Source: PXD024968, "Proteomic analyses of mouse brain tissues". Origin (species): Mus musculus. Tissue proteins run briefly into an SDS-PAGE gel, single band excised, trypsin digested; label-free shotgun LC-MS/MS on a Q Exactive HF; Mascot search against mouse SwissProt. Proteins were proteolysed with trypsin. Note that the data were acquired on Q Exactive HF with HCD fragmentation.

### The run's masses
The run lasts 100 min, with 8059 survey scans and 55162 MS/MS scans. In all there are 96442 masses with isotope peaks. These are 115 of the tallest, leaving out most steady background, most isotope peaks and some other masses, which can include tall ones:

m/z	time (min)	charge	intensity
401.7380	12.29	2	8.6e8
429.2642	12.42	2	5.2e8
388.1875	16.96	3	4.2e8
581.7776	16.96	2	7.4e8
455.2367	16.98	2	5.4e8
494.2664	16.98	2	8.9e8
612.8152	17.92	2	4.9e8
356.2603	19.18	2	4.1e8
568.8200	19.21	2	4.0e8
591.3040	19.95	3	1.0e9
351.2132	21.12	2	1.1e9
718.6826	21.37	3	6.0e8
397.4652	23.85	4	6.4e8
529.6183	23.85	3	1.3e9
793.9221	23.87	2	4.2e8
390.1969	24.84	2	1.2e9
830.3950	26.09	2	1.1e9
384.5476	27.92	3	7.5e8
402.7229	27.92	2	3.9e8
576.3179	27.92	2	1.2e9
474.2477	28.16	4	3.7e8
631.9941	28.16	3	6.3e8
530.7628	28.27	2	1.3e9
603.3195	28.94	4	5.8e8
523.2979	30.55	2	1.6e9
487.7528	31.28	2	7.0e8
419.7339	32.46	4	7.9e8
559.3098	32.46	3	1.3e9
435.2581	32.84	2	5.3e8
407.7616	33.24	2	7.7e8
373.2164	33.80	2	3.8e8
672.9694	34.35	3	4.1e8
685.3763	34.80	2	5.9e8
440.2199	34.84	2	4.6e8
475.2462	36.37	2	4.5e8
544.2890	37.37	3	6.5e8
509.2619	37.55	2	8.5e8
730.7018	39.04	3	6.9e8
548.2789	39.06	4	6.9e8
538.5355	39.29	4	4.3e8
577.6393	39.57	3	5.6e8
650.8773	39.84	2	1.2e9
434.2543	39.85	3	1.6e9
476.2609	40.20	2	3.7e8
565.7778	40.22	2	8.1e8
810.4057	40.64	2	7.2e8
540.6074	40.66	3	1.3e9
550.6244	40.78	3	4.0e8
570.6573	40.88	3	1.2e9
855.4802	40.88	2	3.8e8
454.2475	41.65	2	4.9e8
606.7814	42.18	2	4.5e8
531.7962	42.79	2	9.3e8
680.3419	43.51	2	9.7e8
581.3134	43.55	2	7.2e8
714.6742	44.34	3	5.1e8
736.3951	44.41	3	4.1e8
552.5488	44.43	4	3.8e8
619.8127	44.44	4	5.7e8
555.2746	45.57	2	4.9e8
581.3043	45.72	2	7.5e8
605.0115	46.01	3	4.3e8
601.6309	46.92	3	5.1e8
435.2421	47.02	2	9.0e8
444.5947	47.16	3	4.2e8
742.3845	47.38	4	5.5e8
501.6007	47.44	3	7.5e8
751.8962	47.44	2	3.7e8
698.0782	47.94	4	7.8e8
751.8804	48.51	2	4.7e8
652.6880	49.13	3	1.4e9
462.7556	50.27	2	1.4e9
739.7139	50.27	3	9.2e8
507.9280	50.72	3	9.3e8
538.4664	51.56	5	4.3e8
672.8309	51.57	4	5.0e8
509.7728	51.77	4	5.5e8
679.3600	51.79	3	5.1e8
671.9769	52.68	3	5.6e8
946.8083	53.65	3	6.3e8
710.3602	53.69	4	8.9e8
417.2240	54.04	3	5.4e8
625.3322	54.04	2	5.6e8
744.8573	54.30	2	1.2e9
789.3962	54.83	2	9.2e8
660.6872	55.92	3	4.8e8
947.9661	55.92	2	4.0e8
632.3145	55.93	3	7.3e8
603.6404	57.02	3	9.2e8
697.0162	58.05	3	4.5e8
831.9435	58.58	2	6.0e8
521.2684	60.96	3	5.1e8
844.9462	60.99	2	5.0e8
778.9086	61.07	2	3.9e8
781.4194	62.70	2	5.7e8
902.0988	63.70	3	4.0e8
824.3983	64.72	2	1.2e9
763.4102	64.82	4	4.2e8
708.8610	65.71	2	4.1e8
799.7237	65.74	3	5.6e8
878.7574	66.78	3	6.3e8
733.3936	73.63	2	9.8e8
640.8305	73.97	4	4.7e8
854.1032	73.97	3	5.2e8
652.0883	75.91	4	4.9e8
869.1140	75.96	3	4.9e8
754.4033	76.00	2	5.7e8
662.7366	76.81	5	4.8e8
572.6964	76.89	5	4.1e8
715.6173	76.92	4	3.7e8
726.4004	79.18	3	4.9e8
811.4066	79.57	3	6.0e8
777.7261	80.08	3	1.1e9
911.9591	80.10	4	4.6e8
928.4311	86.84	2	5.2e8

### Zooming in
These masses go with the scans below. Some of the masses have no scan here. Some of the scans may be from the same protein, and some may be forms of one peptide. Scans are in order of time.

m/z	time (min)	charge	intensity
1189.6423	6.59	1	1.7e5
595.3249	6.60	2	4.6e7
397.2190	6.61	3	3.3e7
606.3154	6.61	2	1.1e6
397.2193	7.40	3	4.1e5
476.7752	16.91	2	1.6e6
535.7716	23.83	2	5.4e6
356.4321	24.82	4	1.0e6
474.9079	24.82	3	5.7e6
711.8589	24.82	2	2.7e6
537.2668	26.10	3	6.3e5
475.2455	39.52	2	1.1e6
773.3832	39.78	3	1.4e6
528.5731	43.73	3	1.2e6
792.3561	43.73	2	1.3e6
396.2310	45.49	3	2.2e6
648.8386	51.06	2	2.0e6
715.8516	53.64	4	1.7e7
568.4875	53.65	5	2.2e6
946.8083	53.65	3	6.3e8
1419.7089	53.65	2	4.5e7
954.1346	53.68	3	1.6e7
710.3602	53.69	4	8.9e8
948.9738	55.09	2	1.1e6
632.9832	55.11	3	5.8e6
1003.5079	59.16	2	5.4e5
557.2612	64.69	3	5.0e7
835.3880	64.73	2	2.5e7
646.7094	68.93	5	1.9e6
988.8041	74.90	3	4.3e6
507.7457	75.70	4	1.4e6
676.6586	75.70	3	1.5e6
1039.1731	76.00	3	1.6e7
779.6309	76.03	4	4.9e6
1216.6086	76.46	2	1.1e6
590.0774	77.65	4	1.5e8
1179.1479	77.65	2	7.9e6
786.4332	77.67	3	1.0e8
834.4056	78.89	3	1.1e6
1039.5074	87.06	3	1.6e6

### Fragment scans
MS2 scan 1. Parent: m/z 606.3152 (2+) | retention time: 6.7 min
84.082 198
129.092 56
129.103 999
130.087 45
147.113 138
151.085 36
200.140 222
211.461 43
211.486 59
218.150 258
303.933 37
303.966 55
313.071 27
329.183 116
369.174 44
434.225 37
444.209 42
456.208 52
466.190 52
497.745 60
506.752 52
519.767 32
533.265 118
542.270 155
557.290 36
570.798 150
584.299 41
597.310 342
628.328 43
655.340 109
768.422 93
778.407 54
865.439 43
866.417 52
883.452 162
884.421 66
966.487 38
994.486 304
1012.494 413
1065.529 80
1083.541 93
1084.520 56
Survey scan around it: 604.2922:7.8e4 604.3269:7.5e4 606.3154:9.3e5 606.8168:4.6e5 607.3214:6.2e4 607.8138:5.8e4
Possible sequences:
- AKEDLAKSEAK, carrying a sodium ion in place of a proton (+21.982 Da) at an undetermined site	90%
Protein: Myosin-4 (Myh4, Q5SX39)
Peak annotations: 147.113 = y(1); 218.150 = y(2); 369.174 = y(3); 456.208 = y(4); 584.299 = y(5); 655.340 = y(6); 768.422 = y(7); 883.452 = y(8); 1012.494 = y(9); 506.752 = y(9)++; 570.798 = y(10)++; 200.140 = b(2); 329.183 = b(3); 444.209 = b(4); 557.290 = b(5); 628.328 = b(6); 994.486 = b(9); 497.745 = b(9)++; 1065.529 = b(10); 533.265 = b(10)++; 129.103 = y(1)-H2O; 130.087 = y(1)-NH3; 865.439 = y(8)-H2O; 866.417 = y(8)-NH3; 966.487 = a(9); 597.310 = precursor-H2O++; 84.082 = immonium K-NH3

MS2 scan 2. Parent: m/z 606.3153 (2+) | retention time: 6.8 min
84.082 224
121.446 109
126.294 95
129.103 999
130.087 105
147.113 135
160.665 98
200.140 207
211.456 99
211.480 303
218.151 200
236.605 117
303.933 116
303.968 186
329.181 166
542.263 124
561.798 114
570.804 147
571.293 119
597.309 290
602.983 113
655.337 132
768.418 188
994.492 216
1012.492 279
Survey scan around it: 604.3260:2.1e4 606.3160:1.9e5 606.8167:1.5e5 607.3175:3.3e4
Same precursor as scan 1 and at about the same time. Recurring here: that scan's b(3), b(9), y(1), y(2), y(6), y(7), y(9) and y(10)++.
Possible sequences:
- AKEDLAKSEAK + a sodium ion in place of a proton (+21.982 Da) (site open)	90%
Protein: Myosin-4 (Myh4, Q5SX39)
Peak annotations: 147.113 = y(1); 218.151 = y(2); 655.337 = y(6); 768.418 = y(7); 1012.492 = y(9); 570.804 = y(10)++; 200.140 = b(2); 329.181 = b(3); 994.492 = b(9); 129.103 = y(1)-H2O; 130.087 = y(1)-NH3; 561.798 = y(10)-H2O++; 597.309 = precursor-H2O++; 84.082 = immonium K-NH3

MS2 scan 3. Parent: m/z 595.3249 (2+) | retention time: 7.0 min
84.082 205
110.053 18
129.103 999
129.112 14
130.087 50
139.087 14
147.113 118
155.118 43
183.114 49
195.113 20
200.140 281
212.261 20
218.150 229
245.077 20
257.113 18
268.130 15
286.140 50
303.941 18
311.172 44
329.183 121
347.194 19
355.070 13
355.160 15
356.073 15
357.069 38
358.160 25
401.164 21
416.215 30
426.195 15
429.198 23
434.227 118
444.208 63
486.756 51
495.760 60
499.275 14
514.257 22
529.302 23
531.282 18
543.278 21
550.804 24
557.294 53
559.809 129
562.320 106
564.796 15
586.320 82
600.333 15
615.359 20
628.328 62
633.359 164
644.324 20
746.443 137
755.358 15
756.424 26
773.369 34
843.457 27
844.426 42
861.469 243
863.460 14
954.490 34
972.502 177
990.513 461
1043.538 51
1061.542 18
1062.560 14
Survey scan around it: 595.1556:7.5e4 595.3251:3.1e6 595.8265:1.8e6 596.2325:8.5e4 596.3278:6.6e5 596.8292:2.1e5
Compared with scan 1, this peptide measures about 21.98 Da lighter. The peaks in common include scan 1's b(2), b(3), b(4), b(5), b(6), y(1) and y(2). Moved by the same mass, divided by the ion's charge: that scan's b(9) to 972.502, b(9)++ to 486.756, b(10) to 1043.538, y(3) to 347.194, y(4) to 434.227.
Possible sequences:
- AKEDLAKSEAK	99%
Protein: Myosin-4 (Myh4, Q5SX39)
Peak annotations: 147.113 = y(1); 218.150 = y(2); 347.194 = y(3); 434.227 = y(4); 562.320 = y(5); 633.359 = y(6); 746.443 = y(7); 861.469 = y(8); 990.513 = y(9); 495.760 = y(9)++; 559.809 = y(10)++; 200.140 = b(2); 329.183 = b(3); 444.208 = b(4); 557.294 = b(5); 628.328 = b(6); 756.424 = b(7); 843.457 = b(8); 972.502 = b(9); 486.756 = b(9)++; 1043.538 = b(10); 129.103 = y(1)-H2O; 130.087 = y(1)-NH3; 416.215 = y(4)-H2O; 550.804 = y(10)-H2O++; 183.114 = b(2)-NH3; 311.172 = b(3)-H2O; 426.195 = b(4)-H2O; 954.490 = b(9)-H2O; 529.302 = a(5); 600.333 = a(6); 586.320 = precursor-H2O++; 245.077 = int ED; 358.160 = int EDL; 429.198 = int EDLA; 84.082 = immonium K-NH3

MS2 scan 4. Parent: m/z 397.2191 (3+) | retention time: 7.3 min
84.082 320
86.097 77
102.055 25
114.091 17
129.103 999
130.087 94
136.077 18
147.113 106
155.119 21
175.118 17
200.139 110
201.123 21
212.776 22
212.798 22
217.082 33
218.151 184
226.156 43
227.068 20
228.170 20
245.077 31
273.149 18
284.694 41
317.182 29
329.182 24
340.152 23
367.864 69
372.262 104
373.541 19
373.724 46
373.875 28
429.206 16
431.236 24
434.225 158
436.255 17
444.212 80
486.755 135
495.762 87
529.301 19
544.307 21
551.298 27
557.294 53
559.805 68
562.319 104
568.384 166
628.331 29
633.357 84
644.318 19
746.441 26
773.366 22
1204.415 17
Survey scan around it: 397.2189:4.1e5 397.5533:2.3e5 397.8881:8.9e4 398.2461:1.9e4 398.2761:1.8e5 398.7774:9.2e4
The same neutral mass as scan 3, in a different charge state and at about the same time. The peaks in common include that scan's y(1), y(2), y(4), y(5), y(6), y(7), y(9)++ and y(10)++.
Possible sequences:
- AKEDLAKSEAK	99%
Protein: Myosin-4 (Myh4, Q5SX39)
Peak annotations: 147.113 = y(1); 218.151 = y(2); 434.225 = y(4); 562.319 = y(5); 633.357 = y(6); 317.182 = y(6)++; 746.441 = y(7); 373.724 = y(7)++; 431.236 = y(8)++; 495.762 = y(9)++; 559.805 = y(10)++; 373.541 = y(10)+++; 200.139 = b(2); 329.182 = b(3); 444.212 = b(4); 557.294 = b(5); 628.331 = b(6); 486.755 = b(9)++; 129.103 = y(1)-H2O; 130.087 = y(1)-NH3; 201.123 = y(2)-NH3; 544.307 = y(5)-H2O; 273.149 = y(5)-NH3++; 551.298 = y(10)-NH3++; 529.301 = a(5); 217.082 = int SE; 227.068 = int ED-H2O; 245.077 = int ED; 84.082 = immonium K-NH3; 86.097 = immonium L/I; 102.055 = immonium E

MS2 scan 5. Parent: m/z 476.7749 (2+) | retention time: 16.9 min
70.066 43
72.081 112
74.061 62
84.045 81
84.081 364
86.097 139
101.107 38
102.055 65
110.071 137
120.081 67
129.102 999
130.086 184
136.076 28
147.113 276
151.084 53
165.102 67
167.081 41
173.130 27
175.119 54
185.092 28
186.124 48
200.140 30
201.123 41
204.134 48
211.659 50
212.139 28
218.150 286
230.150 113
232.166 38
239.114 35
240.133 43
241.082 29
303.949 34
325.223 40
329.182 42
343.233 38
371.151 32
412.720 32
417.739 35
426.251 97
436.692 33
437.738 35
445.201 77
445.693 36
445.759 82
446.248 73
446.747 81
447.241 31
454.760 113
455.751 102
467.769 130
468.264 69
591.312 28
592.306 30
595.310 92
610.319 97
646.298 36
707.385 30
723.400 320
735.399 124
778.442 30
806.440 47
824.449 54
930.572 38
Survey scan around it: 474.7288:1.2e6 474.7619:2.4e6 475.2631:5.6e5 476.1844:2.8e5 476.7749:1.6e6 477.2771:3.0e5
Possible sequences:
- TKIQLEAK, carrying a sodium ion in place of a proton (+21.982 Da) at an undetermined site	90%
Protein: Myosin-4 (Myh4, Q5SX39) (or a close relative)
Peak annotations: 147.113 = y(1); 218.150 = y(2); 610.319 = y(5); 723.400 = y(6); 426.251 = y(7)++; 230.150 = b(2); 343.233 = b(3); 735.399 = b(6); 806.440 = b(7); 129.102 = y(1)-H2O; 130.086 = y(1)-NH3; 200.140 = y(2)-H2O; 201.123 = y(2)-NH3; 592.306 = y(5)-H2O; 417.739 = y(7)-NH3++; 212.139 = b(2)-H2O; 325.223 = b(3)-H2O; 74.061 = a(1); 778.442 = a(7); 467.769 = precursor-H2O++; 468.264 = precursor-NH3++; 84.045 = immonium Q-NH3; 84.081 = immonium K-NH3; 86.097 = immonium L/I; 101.107 = immonium K

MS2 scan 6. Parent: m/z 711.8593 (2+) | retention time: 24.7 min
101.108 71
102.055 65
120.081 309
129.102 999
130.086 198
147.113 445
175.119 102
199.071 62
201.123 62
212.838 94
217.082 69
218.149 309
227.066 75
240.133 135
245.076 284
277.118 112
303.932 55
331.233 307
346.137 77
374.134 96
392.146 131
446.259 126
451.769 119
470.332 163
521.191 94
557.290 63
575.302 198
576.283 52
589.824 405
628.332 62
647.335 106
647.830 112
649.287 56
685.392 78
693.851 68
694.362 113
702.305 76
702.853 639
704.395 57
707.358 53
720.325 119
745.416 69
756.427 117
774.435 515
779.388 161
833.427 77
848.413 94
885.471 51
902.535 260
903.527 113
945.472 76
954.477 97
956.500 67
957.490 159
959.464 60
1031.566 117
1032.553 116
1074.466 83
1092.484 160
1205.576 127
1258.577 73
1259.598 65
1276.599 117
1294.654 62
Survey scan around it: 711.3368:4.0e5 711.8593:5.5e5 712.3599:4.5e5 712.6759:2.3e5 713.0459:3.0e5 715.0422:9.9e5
Possible sequences:
- EDFEKAKEDLAK	99%
Protein: Myosin-4 (Myh4, Q5SX39)
Peak annotations: 147.113 = y(1); 218.149 = y(2); 331.233 = y(3); 446.259 = y(4); 575.302 = y(5); 774.435 = y(7); 902.535 = y(8); 451.769 = y(8)++; 1031.566 = y(9); 589.824 = y(10)++; 647.335 = y(11)++; 245.076 = b(2); 392.146 = b(3); 521.191 = b(4); 649.287 = b(5); 720.325 = b(6); 848.413 = b(7); 1092.484 = b(9); 1205.576 = b(10); 1276.599 = b(11); 129.102 = y(1)-H2O; 130.086 = y(1)-NH3; 201.123 = y(2)-NH3; 557.290 = y(5)-H2O; 685.392 = y(6)-H2O; 756.427 = y(7)-H2O; 227.066 = b(2)-H2O; 374.134 = b(3)-H2O; 702.305 = b(6)-H2O; 1074.466 = b(9)-H2O; 1258.577 = b(11)-H2O; 1259.598 = b(11)-NH3; 102.055 = a(1); 217.082 = a(2); 702.853 = precursor-H2O++; 277.118 = int FE; 101.108 = immonium K; 120.081 = immonium F

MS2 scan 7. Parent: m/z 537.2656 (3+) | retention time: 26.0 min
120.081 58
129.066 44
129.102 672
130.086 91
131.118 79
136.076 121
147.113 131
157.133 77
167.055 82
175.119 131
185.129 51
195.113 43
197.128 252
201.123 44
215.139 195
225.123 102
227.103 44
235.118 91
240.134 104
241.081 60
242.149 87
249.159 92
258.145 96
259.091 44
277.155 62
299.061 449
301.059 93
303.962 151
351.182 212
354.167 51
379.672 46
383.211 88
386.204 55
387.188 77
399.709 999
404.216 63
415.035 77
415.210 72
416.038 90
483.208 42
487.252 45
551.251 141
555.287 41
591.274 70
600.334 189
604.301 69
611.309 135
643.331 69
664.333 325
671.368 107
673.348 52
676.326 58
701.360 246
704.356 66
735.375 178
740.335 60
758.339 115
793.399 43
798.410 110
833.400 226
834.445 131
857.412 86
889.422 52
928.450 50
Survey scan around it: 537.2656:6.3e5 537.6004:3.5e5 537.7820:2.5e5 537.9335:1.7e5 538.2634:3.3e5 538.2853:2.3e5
Possible sequences:
- ELEEKM(ox)VALM(ox)QEK	99%
Protein: Myosin-4 (Myh4, Q5SX39) (or a close relative)
Peak annotations: 147.113 = y(1); 404.216 = y(3); 551.251 = y(4); 664.333 = y(5); 735.375 = y(6); 834.445 = y(7); 555.287 = y(9)++; 129.102 = y(1)-H2O; 130.086 = y(1)-NH3; 258.145 = y(2)-H2O; 386.204 = y(3)-H2O; 387.188 = y(3)-NH3; 487.252 = y(4)-CH4SO; 600.334 = y(5)-CH4SO; 225.123 = b(2)-H2O; 354.167 = b(3)-H2O; 483.208 = b(4)-H2O; 611.309 = b(5)-H2O; 758.339 = b(6)-H2O; 379.672 = b(6)-H2O++; 857.412 = b(7)-H2O; 928.450 = b(8)-H2O; 215.139 = a(2)

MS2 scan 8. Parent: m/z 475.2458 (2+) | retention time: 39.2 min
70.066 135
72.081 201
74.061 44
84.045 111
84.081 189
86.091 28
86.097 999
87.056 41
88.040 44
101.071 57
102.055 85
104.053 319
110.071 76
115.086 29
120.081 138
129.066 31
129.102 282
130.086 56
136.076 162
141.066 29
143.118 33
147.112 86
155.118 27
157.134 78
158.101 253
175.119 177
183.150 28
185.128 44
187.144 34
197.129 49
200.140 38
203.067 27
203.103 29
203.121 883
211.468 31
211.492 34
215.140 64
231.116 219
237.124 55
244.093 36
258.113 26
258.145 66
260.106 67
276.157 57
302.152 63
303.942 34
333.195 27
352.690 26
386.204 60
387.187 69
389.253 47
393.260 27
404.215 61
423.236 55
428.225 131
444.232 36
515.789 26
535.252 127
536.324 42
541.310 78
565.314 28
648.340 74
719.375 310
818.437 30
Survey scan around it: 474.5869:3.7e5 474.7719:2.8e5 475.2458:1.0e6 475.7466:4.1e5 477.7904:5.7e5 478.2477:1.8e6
Possible sequences:
- MVALMQEK	99%
Protein: Myosin-4 (Myh4, Q5SX39) (or a close relative)
Peak annotations: 147.112 = y(1); 276.157 = y(2); 404.215 = y(3); 535.252 = y(4); 648.340 = y(5); 719.375 = y(6); 818.437 = y(7); 231.116 = b(2); 302.152 = b(3); 129.102 = y(1)-H2O; 130.086 = y(1)-NH3; 258.145 = y(2)-H2O; 386.204 = y(3)-H2O; 387.187 = y(3)-NH3; 203.121 = a(2); 157.134 = int AL-CO; 185.128 = int AL; 260.106 = int MQ; 72.081 = immonium V; 84.045 = immonium E-H2O; 84.081 = immonium K-NH3; 86.097 = immonium L/I; 101.071 = immonium Q; 102.055 = immonium E; 104.053 = immonium M

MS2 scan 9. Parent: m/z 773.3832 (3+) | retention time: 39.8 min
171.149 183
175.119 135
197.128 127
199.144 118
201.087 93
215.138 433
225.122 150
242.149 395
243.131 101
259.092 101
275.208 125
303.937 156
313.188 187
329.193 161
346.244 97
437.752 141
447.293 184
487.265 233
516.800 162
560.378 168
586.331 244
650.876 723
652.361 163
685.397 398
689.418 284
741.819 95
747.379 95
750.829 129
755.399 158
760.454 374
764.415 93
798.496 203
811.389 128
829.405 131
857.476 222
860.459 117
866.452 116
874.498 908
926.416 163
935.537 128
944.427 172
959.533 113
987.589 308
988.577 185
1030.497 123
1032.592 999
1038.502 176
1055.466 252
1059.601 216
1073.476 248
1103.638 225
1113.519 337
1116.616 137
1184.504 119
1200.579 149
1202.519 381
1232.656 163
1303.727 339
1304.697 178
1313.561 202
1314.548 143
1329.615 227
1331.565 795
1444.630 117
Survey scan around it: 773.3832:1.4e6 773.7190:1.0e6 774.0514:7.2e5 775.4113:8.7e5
Possible sequences:
- ELTERAEDEEEINAELTAKK	99%
Protein: Myosin-4 (Myh4, Q5SX39)
Peak annotations: 275.208 = y(2); 346.244 = y(3); 447.293 = y(4); 560.378 = y(5); 689.418 = y(6); 760.454 = y(7); 874.498 = y(8); 437.752 = y(8)++; 987.589 = y(9); 1116.616 = y(10); 1038.502 = y(18)++; 243.131 = b(2); 829.405 = b(7); 944.427 = b(8); 1073.476 = b(9); 1202.519 = b(10); 1331.565 = b(11); 1444.630 = b(12); 857.476 = y(8)-NH3; 225.122 = b(2)-H2O; 811.389 = b(7)-H2O; 926.416 = b(8)-H2O; 1055.466 = b(9)-H2O; 1184.504 = b(10)-H2O; 1313.561 = b(11)-H2O; 1314.548 = b(11)-NH3; 215.138 = a(2); 201.087 = int AE; 259.092 = int EE

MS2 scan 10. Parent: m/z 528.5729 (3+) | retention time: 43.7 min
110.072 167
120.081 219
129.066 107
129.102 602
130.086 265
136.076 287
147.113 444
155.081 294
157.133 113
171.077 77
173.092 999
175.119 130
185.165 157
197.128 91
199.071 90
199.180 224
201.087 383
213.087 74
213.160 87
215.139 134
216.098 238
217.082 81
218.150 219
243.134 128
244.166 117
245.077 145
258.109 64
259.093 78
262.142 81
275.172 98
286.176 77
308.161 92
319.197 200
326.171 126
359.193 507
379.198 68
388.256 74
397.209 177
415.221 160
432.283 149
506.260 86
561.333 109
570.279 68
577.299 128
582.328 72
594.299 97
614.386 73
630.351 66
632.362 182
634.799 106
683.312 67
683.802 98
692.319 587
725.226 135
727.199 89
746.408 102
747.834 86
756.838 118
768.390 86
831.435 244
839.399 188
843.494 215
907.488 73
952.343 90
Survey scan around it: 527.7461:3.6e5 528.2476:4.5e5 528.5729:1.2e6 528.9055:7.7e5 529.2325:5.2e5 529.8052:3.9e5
Possible sequences:
- AEDEEEINAELTAK with a sodium ion in place of a proton (+21.982 Da) (unlocalised)	90%
Protein: Myosin-4 (Myh4, Q5SX39) (or a close relative)
Peak annotations: 147.113 = y(1); 218.150 = y(2); 319.197 = y(3); 432.283 = y(4); 561.333 = y(5); 632.362 = y(6); 746.408 = y(7); 570.279 = y(10)++; 634.799 = y(11)++; 692.319 = y(12)++; 756.838 = y(13)++; 201.087 = b(2); 725.226 = b(6); 952.343 = b(8); 129.102 = y(1)-H2O; 130.086 = y(1)-NH3; 683.312 = y(12)-H2O++; 683.802 = y(12)-NH3++; 747.834 = y(13)-H2O++; 173.092 = a(2); 197.128 = int LT-H2O; 215.139 = int LT; 217.082 = int ED-CO; 243.134 = int EL; 245.077 = int ED; 259.093 = int EE; 286.176 = int LTA; 415.221 = int AELT

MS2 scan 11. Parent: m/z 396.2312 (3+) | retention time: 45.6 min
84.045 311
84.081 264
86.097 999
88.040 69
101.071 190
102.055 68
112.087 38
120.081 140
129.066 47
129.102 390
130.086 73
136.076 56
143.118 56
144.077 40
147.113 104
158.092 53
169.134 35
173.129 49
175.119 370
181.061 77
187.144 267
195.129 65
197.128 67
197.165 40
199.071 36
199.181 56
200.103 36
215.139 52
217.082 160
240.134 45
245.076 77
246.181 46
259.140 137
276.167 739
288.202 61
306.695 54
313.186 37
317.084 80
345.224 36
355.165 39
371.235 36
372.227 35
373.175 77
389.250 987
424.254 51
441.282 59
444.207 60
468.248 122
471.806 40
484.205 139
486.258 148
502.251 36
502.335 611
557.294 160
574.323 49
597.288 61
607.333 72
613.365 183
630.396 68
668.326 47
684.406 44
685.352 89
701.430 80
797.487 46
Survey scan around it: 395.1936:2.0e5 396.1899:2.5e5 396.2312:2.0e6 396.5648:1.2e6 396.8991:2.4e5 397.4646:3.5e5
Possible sequences:
- DEKLAQLITR	50%
- DEKLAQIITR	50%
The sequence fits with Ile and with Leu.
Protein: Myosin-4 (Myh4, Q5SX39) (or a close relative)
Peak annotations, assuming the first: 175.119 = y(1); 276.167 = y(2); 389.250 = y(3); 195.129 = y(3)++; 502.335 = y(4); 630.396 = y(5); 701.430 = y(6); 471.806 = y(8)++; 245.076 = b(2); 373.175 = b(3); 486.258 = b(4); 557.294 = b(5); 685.352 = b(6); 158.092 = y(1)-NH3; 259.140 = y(2)-NH3; 372.227 = y(3)-NH3; 613.365 = y(5)-NH3; 306.695 = y(5)-H2O++; 684.406 = y(6)-NH3; 797.487 = y(7)-NH3; 355.165 = b(3)-H2O; 468.248 = b(4)-H2O; 668.326 = b(6)-NH3; 88.040 = a(1); 217.082 = a(2); 187.144 = int IT-CO; 197.128 = int IT-H2O; 200.103 = int AQ; 215.139 = int IT; 313.186 = int LAQ; 441.282 = int KLAQ; 84.045 = immonium E-H2O; 84.081 = immonium K-NH3; 86.097 = immonium L/I; 101.071 = immonium Q; 102.055 = immonium E; 112.087 = immonium R-NH3

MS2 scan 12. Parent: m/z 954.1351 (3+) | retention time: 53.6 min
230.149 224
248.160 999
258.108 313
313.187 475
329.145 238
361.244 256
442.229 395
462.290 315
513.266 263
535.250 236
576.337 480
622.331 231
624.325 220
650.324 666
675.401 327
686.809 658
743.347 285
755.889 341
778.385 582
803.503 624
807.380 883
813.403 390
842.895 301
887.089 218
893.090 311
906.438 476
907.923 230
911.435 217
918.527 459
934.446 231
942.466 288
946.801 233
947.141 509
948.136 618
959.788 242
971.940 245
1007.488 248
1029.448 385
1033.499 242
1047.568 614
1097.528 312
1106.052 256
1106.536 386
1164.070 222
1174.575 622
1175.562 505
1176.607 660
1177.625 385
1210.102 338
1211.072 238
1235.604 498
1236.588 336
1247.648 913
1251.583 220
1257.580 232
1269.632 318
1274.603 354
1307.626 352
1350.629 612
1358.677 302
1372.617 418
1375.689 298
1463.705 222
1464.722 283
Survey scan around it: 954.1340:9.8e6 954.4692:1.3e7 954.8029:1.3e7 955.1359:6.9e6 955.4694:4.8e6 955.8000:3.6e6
Possible sequences:
- ALQEAHQQTLDDLQAEEDKVNTLTK plus a sodium ion in place of a proton (+21.982 Da), site not determined	90%
Protein: Myosin-4 (Myh4, Q5SX39) (or a close relative)
Peak annotations: 248.160 = y(2); 361.244 = y(3); 462.290 = y(4); 576.337 = y(5); 675.401 = y(6); 803.503 = y(7); 918.527 = y(8); 1047.568 = y(9); 1176.607 = y(10); 1247.648 = y(11); 624.325 = y(11)++; 1375.689 = y(12); 1106.052 = y(19)++; 1174.575 = y(20)++; 1210.102 = y(21)++; 1274.603 = y(22)++; 313.187 = b(3); 442.229 = b(4); 513.266 = b(5); 650.324 = b(6); 778.385 = b(7); 906.438 = b(8); 1007.488 = b(9); 1257.580 = b(11); 1372.617 = b(12); 686.809 = b(12)++; 743.347 = b(13)++; 807.380 = b(14)++; 842.895 = b(15)++; 971.940 = b(17)++; 1029.448 = b(18)++; 230.149 = y(2)-H2O; 1358.677 = y(12)-NH3; 1033.499 = y(18)-NH3++; 1097.528 = y(19)-NH3++; 622.331 = a(6); 948.136 = precursor-H2O+++; 258.108 = int QE; 329.145 = int QEA

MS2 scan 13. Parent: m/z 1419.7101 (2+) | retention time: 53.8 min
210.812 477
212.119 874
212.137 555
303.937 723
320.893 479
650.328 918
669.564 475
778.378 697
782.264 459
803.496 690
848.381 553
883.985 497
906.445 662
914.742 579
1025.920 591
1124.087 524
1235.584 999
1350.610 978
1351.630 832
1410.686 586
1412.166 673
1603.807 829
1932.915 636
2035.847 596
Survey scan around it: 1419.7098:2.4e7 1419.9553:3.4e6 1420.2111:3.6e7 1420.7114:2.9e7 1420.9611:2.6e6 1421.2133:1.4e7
Relative to scan 12, this peptide measures about 21.98 Da lighter. Shared peaks include scan 12's b(6), b(7), b(8) and y(7). Shifted by that mass: scan 12's b(11) to 1235.584, b(12) to 1350.610.
Possible sequences:
- ALQEAHQQTLDDLQAEEDKVNTLTK	90%
Protein: Myosin-4 (Myh4, Q5SX39) (or a close relative)
Peak annotations: 803.496 = y(7); 1603.807 = y(14); 650.328 = b(6); 778.378 = b(7); 906.445 = b(8); 1235.584 = b(11); 1350.610 = b(12); 1410.686 = precursor-H2O++

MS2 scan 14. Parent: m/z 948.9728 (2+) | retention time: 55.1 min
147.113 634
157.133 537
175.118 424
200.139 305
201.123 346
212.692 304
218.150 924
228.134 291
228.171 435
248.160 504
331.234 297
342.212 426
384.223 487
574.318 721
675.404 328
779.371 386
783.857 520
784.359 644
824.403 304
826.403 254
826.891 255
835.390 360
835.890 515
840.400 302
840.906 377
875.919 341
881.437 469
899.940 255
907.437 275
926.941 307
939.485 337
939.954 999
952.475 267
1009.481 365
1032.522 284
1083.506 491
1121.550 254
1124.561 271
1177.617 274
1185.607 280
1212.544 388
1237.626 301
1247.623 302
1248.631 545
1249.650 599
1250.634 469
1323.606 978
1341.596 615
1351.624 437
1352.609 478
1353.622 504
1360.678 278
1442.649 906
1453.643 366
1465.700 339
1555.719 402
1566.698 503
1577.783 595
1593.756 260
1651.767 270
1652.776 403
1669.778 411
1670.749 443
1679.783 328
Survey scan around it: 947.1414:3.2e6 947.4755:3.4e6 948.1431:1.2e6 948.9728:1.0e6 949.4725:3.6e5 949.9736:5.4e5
Possible sequences:
- VKNLTEEMAGLDENIAK, carrying a sodium ion in place of a proton (+21.982 Da) at an undetermined site	90%
Protein: Myosin-4 (Myh4, Q5SX39) (or a close relative)
Peak annotations: 147.113 = y(1); 218.150 = y(2); 331.234 = y(3); 574.318 = y(5); 824.403 = y(7); 881.437 = y(8); 952.475 = y(9); 1083.506 = y(10); 1212.544 = y(11); 1341.596 = y(12); 1442.649 = y(13); 1555.719 = y(14); 1669.778 = y(15); 835.390 = y(15)++; 228.171 = b(2); 342.212 = b(3); 1323.606 = b(12); 1566.698 = b(14); 783.857 = b(14)++; 1679.783 = b(15); 840.400 = b(15)++; 875.919 = b(16)++; 200.139 = y(2)-H2O; 201.123 = y(2)-NH3; 1651.767 = y(15)-H2O; 1652.776 = y(15)-NH3; 826.891 = y(15)-NH3++; 939.954 = precursor-H2O++; 228.134 = int NL; 784.359 = b(14)++ isotope; 835.890 = y(15)++ isotope; 840.906 = b(15)++ isotope

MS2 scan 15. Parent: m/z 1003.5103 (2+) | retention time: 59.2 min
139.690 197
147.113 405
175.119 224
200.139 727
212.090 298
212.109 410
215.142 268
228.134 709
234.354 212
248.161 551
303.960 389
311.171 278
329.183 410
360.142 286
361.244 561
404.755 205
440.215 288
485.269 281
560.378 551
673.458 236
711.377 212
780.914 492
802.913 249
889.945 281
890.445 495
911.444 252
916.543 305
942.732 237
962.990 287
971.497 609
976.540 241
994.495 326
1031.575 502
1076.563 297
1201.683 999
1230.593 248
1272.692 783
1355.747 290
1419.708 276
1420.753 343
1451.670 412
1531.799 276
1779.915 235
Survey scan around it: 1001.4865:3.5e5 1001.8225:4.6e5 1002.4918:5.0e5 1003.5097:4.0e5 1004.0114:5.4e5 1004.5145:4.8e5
Possible sequences:
- NLTEEM(ox)AGLDENIAKLTK	99%
Protein: Myosin-4 (Myh4, Q5SX39) (or a close relative)
Peak annotations: 147.113 = y(1); 248.161 = y(2); 361.244 = y(3); 560.378 = y(5); 673.458 = y(6); 916.543 = y(8); 1031.575 = y(9); 1201.683 = y(11); 889.945 = y(16)++; 228.134 = b(2); 329.183 = b(3); 1355.747 = y(13)-CH4SO; 311.171 = b(3)-H2O; 440.215 = b(4)-H2O; 911.444 = b(9)-CH4SO; 200.139 = a(2); 994.495 = precursor-H2O++; 360.142 = int TEE; 890.445 = y(16)++ isotope

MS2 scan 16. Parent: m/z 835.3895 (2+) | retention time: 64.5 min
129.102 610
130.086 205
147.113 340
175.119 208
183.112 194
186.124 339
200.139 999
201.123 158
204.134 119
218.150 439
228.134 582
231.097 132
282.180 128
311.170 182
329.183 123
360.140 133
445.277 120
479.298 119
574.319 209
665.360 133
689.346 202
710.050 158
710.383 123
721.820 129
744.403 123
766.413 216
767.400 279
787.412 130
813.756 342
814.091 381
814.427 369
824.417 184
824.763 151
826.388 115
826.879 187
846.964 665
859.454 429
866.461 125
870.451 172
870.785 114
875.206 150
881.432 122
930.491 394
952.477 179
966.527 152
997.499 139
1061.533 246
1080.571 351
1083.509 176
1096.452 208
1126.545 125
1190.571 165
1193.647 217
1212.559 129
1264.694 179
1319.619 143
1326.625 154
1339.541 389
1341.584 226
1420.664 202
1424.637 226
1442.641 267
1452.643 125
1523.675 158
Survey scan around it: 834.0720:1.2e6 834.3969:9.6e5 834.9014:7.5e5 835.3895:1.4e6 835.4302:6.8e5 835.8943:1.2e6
Against scan 14, the neutral mass is about 227.17 Da lighter. Recurring here: scan 14's y(1), y(2), y(5), y(12) and y(13). Shifted by that mass, divided by the ion's charge: that scan's b(12) to 1096.452 (b(10) here), b(14) to 1339.541 (b(12) here), b(15) to 1452.643 (b(13) here), y(15)++ to 721.820 (y(13)++ here).
Possible sequences:
- NLTEEMAGLDENIAK with a sodium ion in place of a proton (+21.982 Da) (unlocalised)	90%
Protein: Myosin-4 (Myh4, Q5SX39) (or a close relative)
Peak annotations: 147.113 = y(1); 218.150 = y(2); 445.277 = y(4); 574.319 = y(5); 689.346 = y(6); 859.454 = y(8); 930.491 = y(9); 1061.533 = y(10); 1190.571 = y(11); 1341.584 = y(12); 1442.641 = y(13); 721.820 = y(13)++; 228.134 = b(2); 329.183 = b(3); 1096.452 = b(10); 1339.541 = b(12); 1452.643 = b(13); 1523.675 = b(14); 129.102 = y(1)-H2O; 130.086 = y(1)-NH3; 201.123 = y(2)-NH3; 1424.637 = y(13)-H2O; 311.170 = b(3)-H2O; 200.139 = a(2); 826.388 = precursor-H2O++; 826.879 = precursor-NH3++

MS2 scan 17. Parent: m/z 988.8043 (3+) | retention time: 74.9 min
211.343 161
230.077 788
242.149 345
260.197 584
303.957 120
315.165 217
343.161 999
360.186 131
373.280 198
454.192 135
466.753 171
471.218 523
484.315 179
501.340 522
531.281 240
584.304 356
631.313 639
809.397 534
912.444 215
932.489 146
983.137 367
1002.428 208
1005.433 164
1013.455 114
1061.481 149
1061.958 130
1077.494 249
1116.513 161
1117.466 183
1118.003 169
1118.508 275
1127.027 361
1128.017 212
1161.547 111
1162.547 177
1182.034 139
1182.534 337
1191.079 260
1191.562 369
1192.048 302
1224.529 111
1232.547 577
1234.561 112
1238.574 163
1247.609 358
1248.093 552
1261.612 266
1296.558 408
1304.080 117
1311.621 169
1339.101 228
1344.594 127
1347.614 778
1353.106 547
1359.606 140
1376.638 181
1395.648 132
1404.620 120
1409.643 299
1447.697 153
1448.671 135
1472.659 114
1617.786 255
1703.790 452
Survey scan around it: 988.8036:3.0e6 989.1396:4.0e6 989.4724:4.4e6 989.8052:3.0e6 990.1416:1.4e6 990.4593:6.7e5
Possible sequences:
- NDLQLQVQAEADGLADAEERC(cam)DQLIK with a sodium ion in place of a proton (+21.982 Da); the site is not settled	90%
Protein: Myosin-4 (Myh4, Q5SX39)
Peak annotations: 260.197 = y(2); 373.280 = y(3); 501.340 = y(4); 932.489 = y(7); 466.753 = y(7)++; 531.281 = y(8)++; 1261.612 = y(10); 631.313 = y(10)++; 1376.638 = y(11); 1447.697 = y(12); 1617.786 = y(14); 809.397 = y(14)++; 1013.455 = y(18)++; 1077.494 = y(19)++; 1127.027 = y(20)++; 1247.609 = y(22)++; 1311.621 = y(23)++; 912.444 = y(24)+++; 230.077 = b(2); 343.161 = b(3); 471.218 = b(4); 584.304 = b(5); 1161.547 = b(10); 1347.614 = b(12); 1404.620 = b(13); 1703.790 = b(16); 1232.547 = b(22)++; 1296.558 = b(23)++; 1353.106 = b(24)++; 1409.643 = b(25)++; 484.315 = y(4)-NH3; 1359.606 = y(11)-NH3; 1118.003 = y(20)-H2O++; 1118.508 = y(20)-NH3++; 1182.034 = y(21)-H2O++; 1182.534 = y(21)-NH3++; 1238.574 = y(22)-H2O++; 454.192 = b(4)-NH3; 1344.594 = b(24)-NH3++; 315.165 = a(3); 983.137 = precursor-NH3+++; 242.149 = int LQ

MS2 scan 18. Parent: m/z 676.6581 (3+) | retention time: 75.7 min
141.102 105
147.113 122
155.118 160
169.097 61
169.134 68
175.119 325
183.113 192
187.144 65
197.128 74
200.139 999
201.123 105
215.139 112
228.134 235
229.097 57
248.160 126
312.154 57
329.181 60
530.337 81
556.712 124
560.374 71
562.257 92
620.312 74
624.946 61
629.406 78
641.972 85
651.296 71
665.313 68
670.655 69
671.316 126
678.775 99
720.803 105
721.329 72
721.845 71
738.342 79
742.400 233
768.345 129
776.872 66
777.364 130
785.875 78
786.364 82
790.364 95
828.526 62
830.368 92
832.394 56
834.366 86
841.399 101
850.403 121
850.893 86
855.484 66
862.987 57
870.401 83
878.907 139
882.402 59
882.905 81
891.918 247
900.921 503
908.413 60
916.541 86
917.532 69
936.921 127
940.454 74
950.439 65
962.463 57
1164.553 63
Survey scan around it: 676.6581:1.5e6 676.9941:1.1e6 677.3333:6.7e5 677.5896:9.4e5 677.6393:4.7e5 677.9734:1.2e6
Relative to scan 15, this peptide measures about 21.95 Da heavier. The peaks in common include scan 15's b(2), b(3), y(1), y(2), y(5) and y(8). Moved by the same mass, divided by the ion's charge: scan 15's y(16)++ to 900.921.
Possible sequences:
- NLTEEMAGLDENIAKLTK + a calcium ion in place of two protons (+37.947 Da) (site open)	90%
Protein: Myosin-4 (Myh4, Q5SX39) (or a close relative)
Peak annotations: 147.113 = y(1); 248.160 = y(2); 560.374 = y(5); 916.541 = y(8); 620.312 = y(11)++; 785.875 = y(14)++; 850.403 = y(15)++; 900.921 = y(16)++; 228.134 = b(2); 329.181 = b(3); 834.366 = b(15)++; 776.872 = y(14)-H2O++; 777.364 = y(14)-NH3++; 841.399 = y(15)-H2O++; 891.918 = y(16)-H2O++; 312.154 = b(3)-NH3; 882.402 = b(16)-NH3++; 200.139 = a(2); 670.655 = precursor-H2O+++; 187.144 = int LT-CO; 197.128 = int LT-H2O; 215.139 = int LT; 882.905 = b(16)-NH3++ isotope

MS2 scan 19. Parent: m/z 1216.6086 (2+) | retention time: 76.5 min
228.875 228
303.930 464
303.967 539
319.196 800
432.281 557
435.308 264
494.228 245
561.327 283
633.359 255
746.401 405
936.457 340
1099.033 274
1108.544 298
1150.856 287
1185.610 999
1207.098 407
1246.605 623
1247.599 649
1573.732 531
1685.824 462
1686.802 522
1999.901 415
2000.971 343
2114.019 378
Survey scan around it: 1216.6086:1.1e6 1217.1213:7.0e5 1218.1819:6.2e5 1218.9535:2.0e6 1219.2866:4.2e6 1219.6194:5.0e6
Possible sequences: no reliable match

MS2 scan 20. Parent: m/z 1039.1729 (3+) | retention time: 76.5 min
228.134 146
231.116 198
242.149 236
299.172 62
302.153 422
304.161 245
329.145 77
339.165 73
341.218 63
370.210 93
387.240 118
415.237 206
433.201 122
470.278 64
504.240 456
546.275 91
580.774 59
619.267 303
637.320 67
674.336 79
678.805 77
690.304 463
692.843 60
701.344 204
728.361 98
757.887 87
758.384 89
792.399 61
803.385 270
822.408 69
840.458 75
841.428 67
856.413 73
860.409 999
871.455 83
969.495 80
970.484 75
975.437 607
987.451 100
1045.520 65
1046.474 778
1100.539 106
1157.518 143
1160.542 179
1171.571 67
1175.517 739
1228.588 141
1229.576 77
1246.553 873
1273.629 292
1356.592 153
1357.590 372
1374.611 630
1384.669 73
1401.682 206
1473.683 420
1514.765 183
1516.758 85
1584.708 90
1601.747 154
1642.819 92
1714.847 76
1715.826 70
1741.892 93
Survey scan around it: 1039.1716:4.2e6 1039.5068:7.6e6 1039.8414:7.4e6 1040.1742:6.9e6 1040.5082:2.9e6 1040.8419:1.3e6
Possible sequences:
- MVALMQEKNDLQLQVQAEADGLADAEER	99%
Protein: Myosin-4 (Myh4, Q5SX39)
Peak annotations: 304.161 = y(2); 433.201 = y(3); 504.240 = y(4); 619.267 = y(5); 690.304 = y(6); 860.409 = y(8); 975.437 = y(9); 1046.474 = y(10); 1175.517 = y(11); 1246.553 = y(12); 1374.611 = y(13); 1473.683 = y(14); 1601.747 = y(15); 231.116 = b(2); 302.153 = b(3); 415.237 = b(4); 546.275 = b(5); 674.336 = b(6); 803.385 = b(7); 1045.520 = b(9); 1160.542 = b(10); 580.774 = b(10)++; 1273.629 = b(11); 637.320 = b(11)++; 1401.682 = b(12); 701.344 = b(12)++; 1514.765 = b(13); 757.887 = b(13)++; 1642.819 = b(14); 1741.892 = b(15); 871.455 = b(15)++; 1356.592 = y(13)-H2O; 1357.590 = y(13)-NH3; 678.805 = y(13)-H2O++; 1584.708 = y(15)-NH3; 1384.669 = b(12)-NH3; 387.240 = a(4); 228.134 = int QV; 242.149 = int LQ; 299.172 = int VQA; 329.145 = int QAE; 341.218 = int LQV; 370.210 = int QLQ; 758.384 = b(13)++ isotope

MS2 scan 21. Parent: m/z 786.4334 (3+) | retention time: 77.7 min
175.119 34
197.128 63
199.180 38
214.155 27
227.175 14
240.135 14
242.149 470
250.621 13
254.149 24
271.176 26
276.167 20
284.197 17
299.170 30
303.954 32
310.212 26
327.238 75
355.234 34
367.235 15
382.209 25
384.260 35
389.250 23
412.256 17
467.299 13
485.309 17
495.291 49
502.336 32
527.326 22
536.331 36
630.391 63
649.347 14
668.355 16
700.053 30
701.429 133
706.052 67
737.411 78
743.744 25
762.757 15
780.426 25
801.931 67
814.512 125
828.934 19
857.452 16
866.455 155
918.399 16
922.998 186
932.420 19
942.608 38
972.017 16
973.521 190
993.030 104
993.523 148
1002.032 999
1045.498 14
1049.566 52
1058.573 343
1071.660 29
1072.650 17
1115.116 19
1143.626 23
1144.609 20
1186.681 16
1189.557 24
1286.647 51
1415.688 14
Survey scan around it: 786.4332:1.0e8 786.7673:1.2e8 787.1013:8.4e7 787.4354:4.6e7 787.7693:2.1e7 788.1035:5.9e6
Possible sequences:
- AGLLGTLEEMRDEKLAQLITR	99%
Protein: Myosin-4 (Myh4, Q5SX39)
Peak annotations: 175.119 = y(1); 276.167 = y(2); 389.250 = y(3); 502.336 = y(4); 630.391 = y(5); 701.429 = y(6); 814.512 = y(7); 942.608 = y(8); 1071.660 = y(9); 536.331 = y(9)++; 1186.681 = y(10); 737.411 = y(12)++; 801.931 = y(13)++; 866.455 = y(14)++; 922.998 = y(15)++; 973.521 = y(16)++; 1002.032 = y(17)++; 1058.573 = y(18)++; 706.052 = y(18)+++; 1115.116 = y(19)++; 743.744 = y(19)+++; 1143.626 = y(20)++; 762.757 = y(20)+++; 242.149 = b(3); 355.234 = b(4); 412.256 = b(5); 1286.647 = b(12); 1415.688 = b(13); 828.934 = b(15)++; 485.309 = y(4)-NH3; 527.326 = y(9)-H2O++; 857.452 = y(14)-H2O++; 993.030 = y(17)-H2O++; 993.523 = y(17)-NH3++; 1049.566 = y(18)-H2O++; 495.291 = b(6)-H2O; 214.155 = a(3); 327.238 = a(4); 384.260 = a(5); 780.426 = precursor-H2O+++; 199.180 = int LL-CO; 227.175 = int LL; 284.197 = int GLL

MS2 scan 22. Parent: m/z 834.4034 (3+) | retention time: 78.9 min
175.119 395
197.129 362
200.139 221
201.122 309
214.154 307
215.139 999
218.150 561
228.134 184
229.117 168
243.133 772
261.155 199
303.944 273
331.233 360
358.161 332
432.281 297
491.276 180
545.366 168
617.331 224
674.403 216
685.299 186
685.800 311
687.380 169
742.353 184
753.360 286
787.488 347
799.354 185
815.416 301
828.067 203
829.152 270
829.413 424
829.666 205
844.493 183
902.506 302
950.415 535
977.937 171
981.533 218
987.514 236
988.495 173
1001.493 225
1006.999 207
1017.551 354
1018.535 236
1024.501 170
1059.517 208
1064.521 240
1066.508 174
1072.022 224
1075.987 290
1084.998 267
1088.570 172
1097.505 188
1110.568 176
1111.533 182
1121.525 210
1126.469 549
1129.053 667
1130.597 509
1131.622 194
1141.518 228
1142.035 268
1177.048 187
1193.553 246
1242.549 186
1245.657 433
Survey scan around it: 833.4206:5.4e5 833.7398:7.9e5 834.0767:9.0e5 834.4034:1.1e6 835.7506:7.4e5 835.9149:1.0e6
Possible sequences:
- LEDEC(cam)SELKKDIDDLELTLAK with an aluminium ion in place of three protons (+23.958 Da); the site is not settled	90%
Protein: Myosin-4 (Myh4, Q5SX39) (or a close relative)
Peak annotations: 218.150 = y(2); 331.233 = y(3); 432.281 = y(4); 545.366 = y(5); 674.403 = y(6); 787.488 = y(7); 902.506 = y(8); 1017.551 = y(9); 1245.657 = y(11); 687.380 = y(12)++; 243.133 = b(2); 358.161 = b(3); 200.139 = y(2)-H2O; 201.122 = y(2)-NH3; 1121.525 = y(19)-NH3++; 215.139 = a(2)

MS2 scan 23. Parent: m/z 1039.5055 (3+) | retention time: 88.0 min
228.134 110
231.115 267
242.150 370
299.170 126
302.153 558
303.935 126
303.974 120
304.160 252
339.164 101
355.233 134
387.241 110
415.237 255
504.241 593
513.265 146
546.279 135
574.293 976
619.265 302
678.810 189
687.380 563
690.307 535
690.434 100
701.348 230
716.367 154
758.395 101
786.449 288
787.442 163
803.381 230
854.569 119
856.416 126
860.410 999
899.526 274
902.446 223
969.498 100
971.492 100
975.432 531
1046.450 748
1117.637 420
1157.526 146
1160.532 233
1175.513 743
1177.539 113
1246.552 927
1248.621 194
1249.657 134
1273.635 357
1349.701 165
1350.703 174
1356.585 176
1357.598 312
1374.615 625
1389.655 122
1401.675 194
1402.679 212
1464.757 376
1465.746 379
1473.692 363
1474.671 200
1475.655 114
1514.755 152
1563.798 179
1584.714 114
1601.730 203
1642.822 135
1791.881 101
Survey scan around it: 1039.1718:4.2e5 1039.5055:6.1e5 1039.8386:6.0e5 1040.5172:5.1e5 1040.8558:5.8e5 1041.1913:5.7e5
Possible sequences:
- MVALMQEKNDLQLQVQAEADGLADAEER at M+1	90%
Protein: Myosin-4 (Myh4, Q5SX39)
Peak annotations: 304.160 = y(2); 504.241 = y(4); 619.265 = y(5); 690.307 = y(6); 860.410 = y(8); 975.432 = y(9); 1175.513 = y(11); 1246.552 = y(12); 1374.615 = y(13); 1473.692 = y(14); 1601.730 = y(15); 231.115 = b(2); 302.153 = b(3); 415.237 = b(4); 546.279 = b(5); 803.381 = b(7); 1160.532 = b(10); 1273.635 = b(11); 1401.675 = b(12); 701.348 = b(12)++; 1514.755 = b(13); 1642.822 = b(14); 1157.526 = y(11)-H2O; 1356.585 = y(13)-H2O; 1357.598 = y(13)-NH3; 678.810 = y(13)-H2O++; 1584.714 = y(15)-NH3; 969.498 = y(18)-H2O++; 387.241 = a(4); 228.134 = int QV; 242.150 = int LQ; 299.170 = int VQA; 355.233 = int LQL; 1402.679 = b(12) isotope

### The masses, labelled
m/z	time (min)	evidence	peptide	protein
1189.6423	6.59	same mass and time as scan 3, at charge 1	AKEDLAKSEAK	Myh4
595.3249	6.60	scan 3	AKEDLAKSEAK	Myh4
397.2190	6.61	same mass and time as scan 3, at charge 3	AKEDLAKSEAK	Myh4
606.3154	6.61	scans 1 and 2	AKEDLAKSEAK + a sodium ion in place of a proton (+21.982 Da) (site open)	Myh4
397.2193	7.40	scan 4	AKEDLAKSEAK	Myh4
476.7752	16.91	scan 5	TKIQLEAK plus a sodium ion in place of a proton (+21.982 Da), site not determined	Myh4 (or a close relative)
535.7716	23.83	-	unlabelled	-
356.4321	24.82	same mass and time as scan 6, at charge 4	EDFEKAKEDLAK	Myh4
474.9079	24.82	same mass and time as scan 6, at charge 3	EDFEKAKEDLAK	Myh4
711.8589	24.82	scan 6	EDFEKAKEDLAK	Myh4
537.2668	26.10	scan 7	ELEEKM(ox)VALM(ox)QEK	Myh4 (or a close relative)
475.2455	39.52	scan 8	MVALMQEK	Myh4 (or a close relative)
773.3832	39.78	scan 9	ELTERAEDEEEINAELTAKK	Myh4
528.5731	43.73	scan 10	AEDEEEINAELTAK, carrying a sodium ion in place of a proton (+21.982 Da) at an undetermined site	Myh4 (or a close relative)
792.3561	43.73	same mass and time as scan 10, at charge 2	AEDEEEINAELTAK and a sodium ion in place of a proton (+21.982 Da), position not fixed by the fragments	Myh4 (or a close relative)
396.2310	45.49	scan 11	DEKLAQLITR (I or L uncertain)	Myh4 (or a close relative)
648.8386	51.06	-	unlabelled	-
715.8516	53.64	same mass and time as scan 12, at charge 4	ALQEAHQQTLDDLQAEEDKVNTLTK with a sodium ion in place of a proton (+21.982 Da) (unlocalised)	Myh4 (or a close relative)
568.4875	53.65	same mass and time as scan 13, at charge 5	ALQEAHQQTLDDLQAEEDKVNTLTK	Myh4 (or a close relative)
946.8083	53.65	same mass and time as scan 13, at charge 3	ALQEAHQQTLDDLQAEEDKVNTLTK	Myh4 (or a close relative)
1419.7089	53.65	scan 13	ALQEAHQQTLDDLQAEEDKVNTLTK	Myh4 (or a close relative)
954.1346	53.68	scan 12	ALQEAHQQTLDDLQAEEDKVNTLTK, carrying a sodium ion in place of a proton (+21.982 Da) at an undetermined site	Myh4 (or a close relative)
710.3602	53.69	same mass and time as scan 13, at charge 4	ALQEAHQQTLDDLQAEEDKVNTLTK	Myh4 (or a close relative)
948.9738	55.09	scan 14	VKNLTEEMAGLDENIAK and a sodium ion in place of a proton (+21.982 Da), position not fixed by the fragments	Myh4 (or a close relative)
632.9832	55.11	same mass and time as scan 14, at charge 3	VKNLTEEMAGLDENIAK + a sodium ion in place of a proton (+21.982 Da) (site open)	Myh4 (or a close relative)
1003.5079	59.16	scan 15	NLTEEM(ox)AGLDENIAKLTK	Myh4 (or a close relative)
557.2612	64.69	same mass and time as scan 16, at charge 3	NLTEEMAGLDENIAK with a sodium ion in place of a proton (+21.982 Da); the site is not settled	Myh4 (or a close relative)
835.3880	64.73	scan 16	NLTEEMAGLDENIAK, carrying a sodium ion in place of a proton (+21.982 Da) at an undetermined site	Myh4 (or a close relative)
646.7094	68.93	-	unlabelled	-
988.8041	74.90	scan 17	NDLQLQVQAEADGLADAEERC(cam)DQLIK and a sodium ion in place of a proton (+21.982 Da), position not fixed by the fragments	Myh4
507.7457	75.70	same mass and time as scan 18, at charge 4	NLTEEMAGLDENIAKLTK, carrying a calcium ion in place of two protons (+37.947 Da) at an undetermined site	Myh4 (or a close relative)
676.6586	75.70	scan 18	NLTEEMAGLDENIAKLTK and a calcium ion in place of two protons (+37.947 Da), position not fixed by the fragments	Myh4 (or a close relative)
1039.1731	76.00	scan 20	MVALMQEKNDLQLQVQAEADGLADAEER	Myh4
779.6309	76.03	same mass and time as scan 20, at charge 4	MVALMQEKNDLQLQVQAEADGLADAEER	Myh4
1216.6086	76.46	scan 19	unlabelled	-
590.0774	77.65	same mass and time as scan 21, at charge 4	AGLLGTLEEMRDEKLAQLITR	Myh4
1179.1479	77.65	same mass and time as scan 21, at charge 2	AGLLGTLEEMRDEKLAQLITR	Myh4
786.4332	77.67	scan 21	AGLLGTLEEMRDEKLAQLITR	Myh4
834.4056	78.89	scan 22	LEDEC(cam)SELKKDIDDLELTLAK plus an aluminium ion in place of three protons (+23.958 Da), site not determined	Myh4 (or a close relative)
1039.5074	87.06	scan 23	MVALMQEKNDLQLQVQAEADGLADAEER at M+1	Myh4

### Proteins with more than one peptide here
- Scans 1, 2, 3, 4, 5, 6, 7, 8, 9, 10, 11, 12, 13, 14, 15, 16, 17, 18, 20, 21, 22 and 23: 16 peptides of Myosin-4 (Myh4, Q5SX39). These scans cover residues 771-791, 858-873, 876-922, 925-944, 947-967, 979-998 and 1002-1026 of its 1939 residues. 10 of the peptides could also come from a close relative.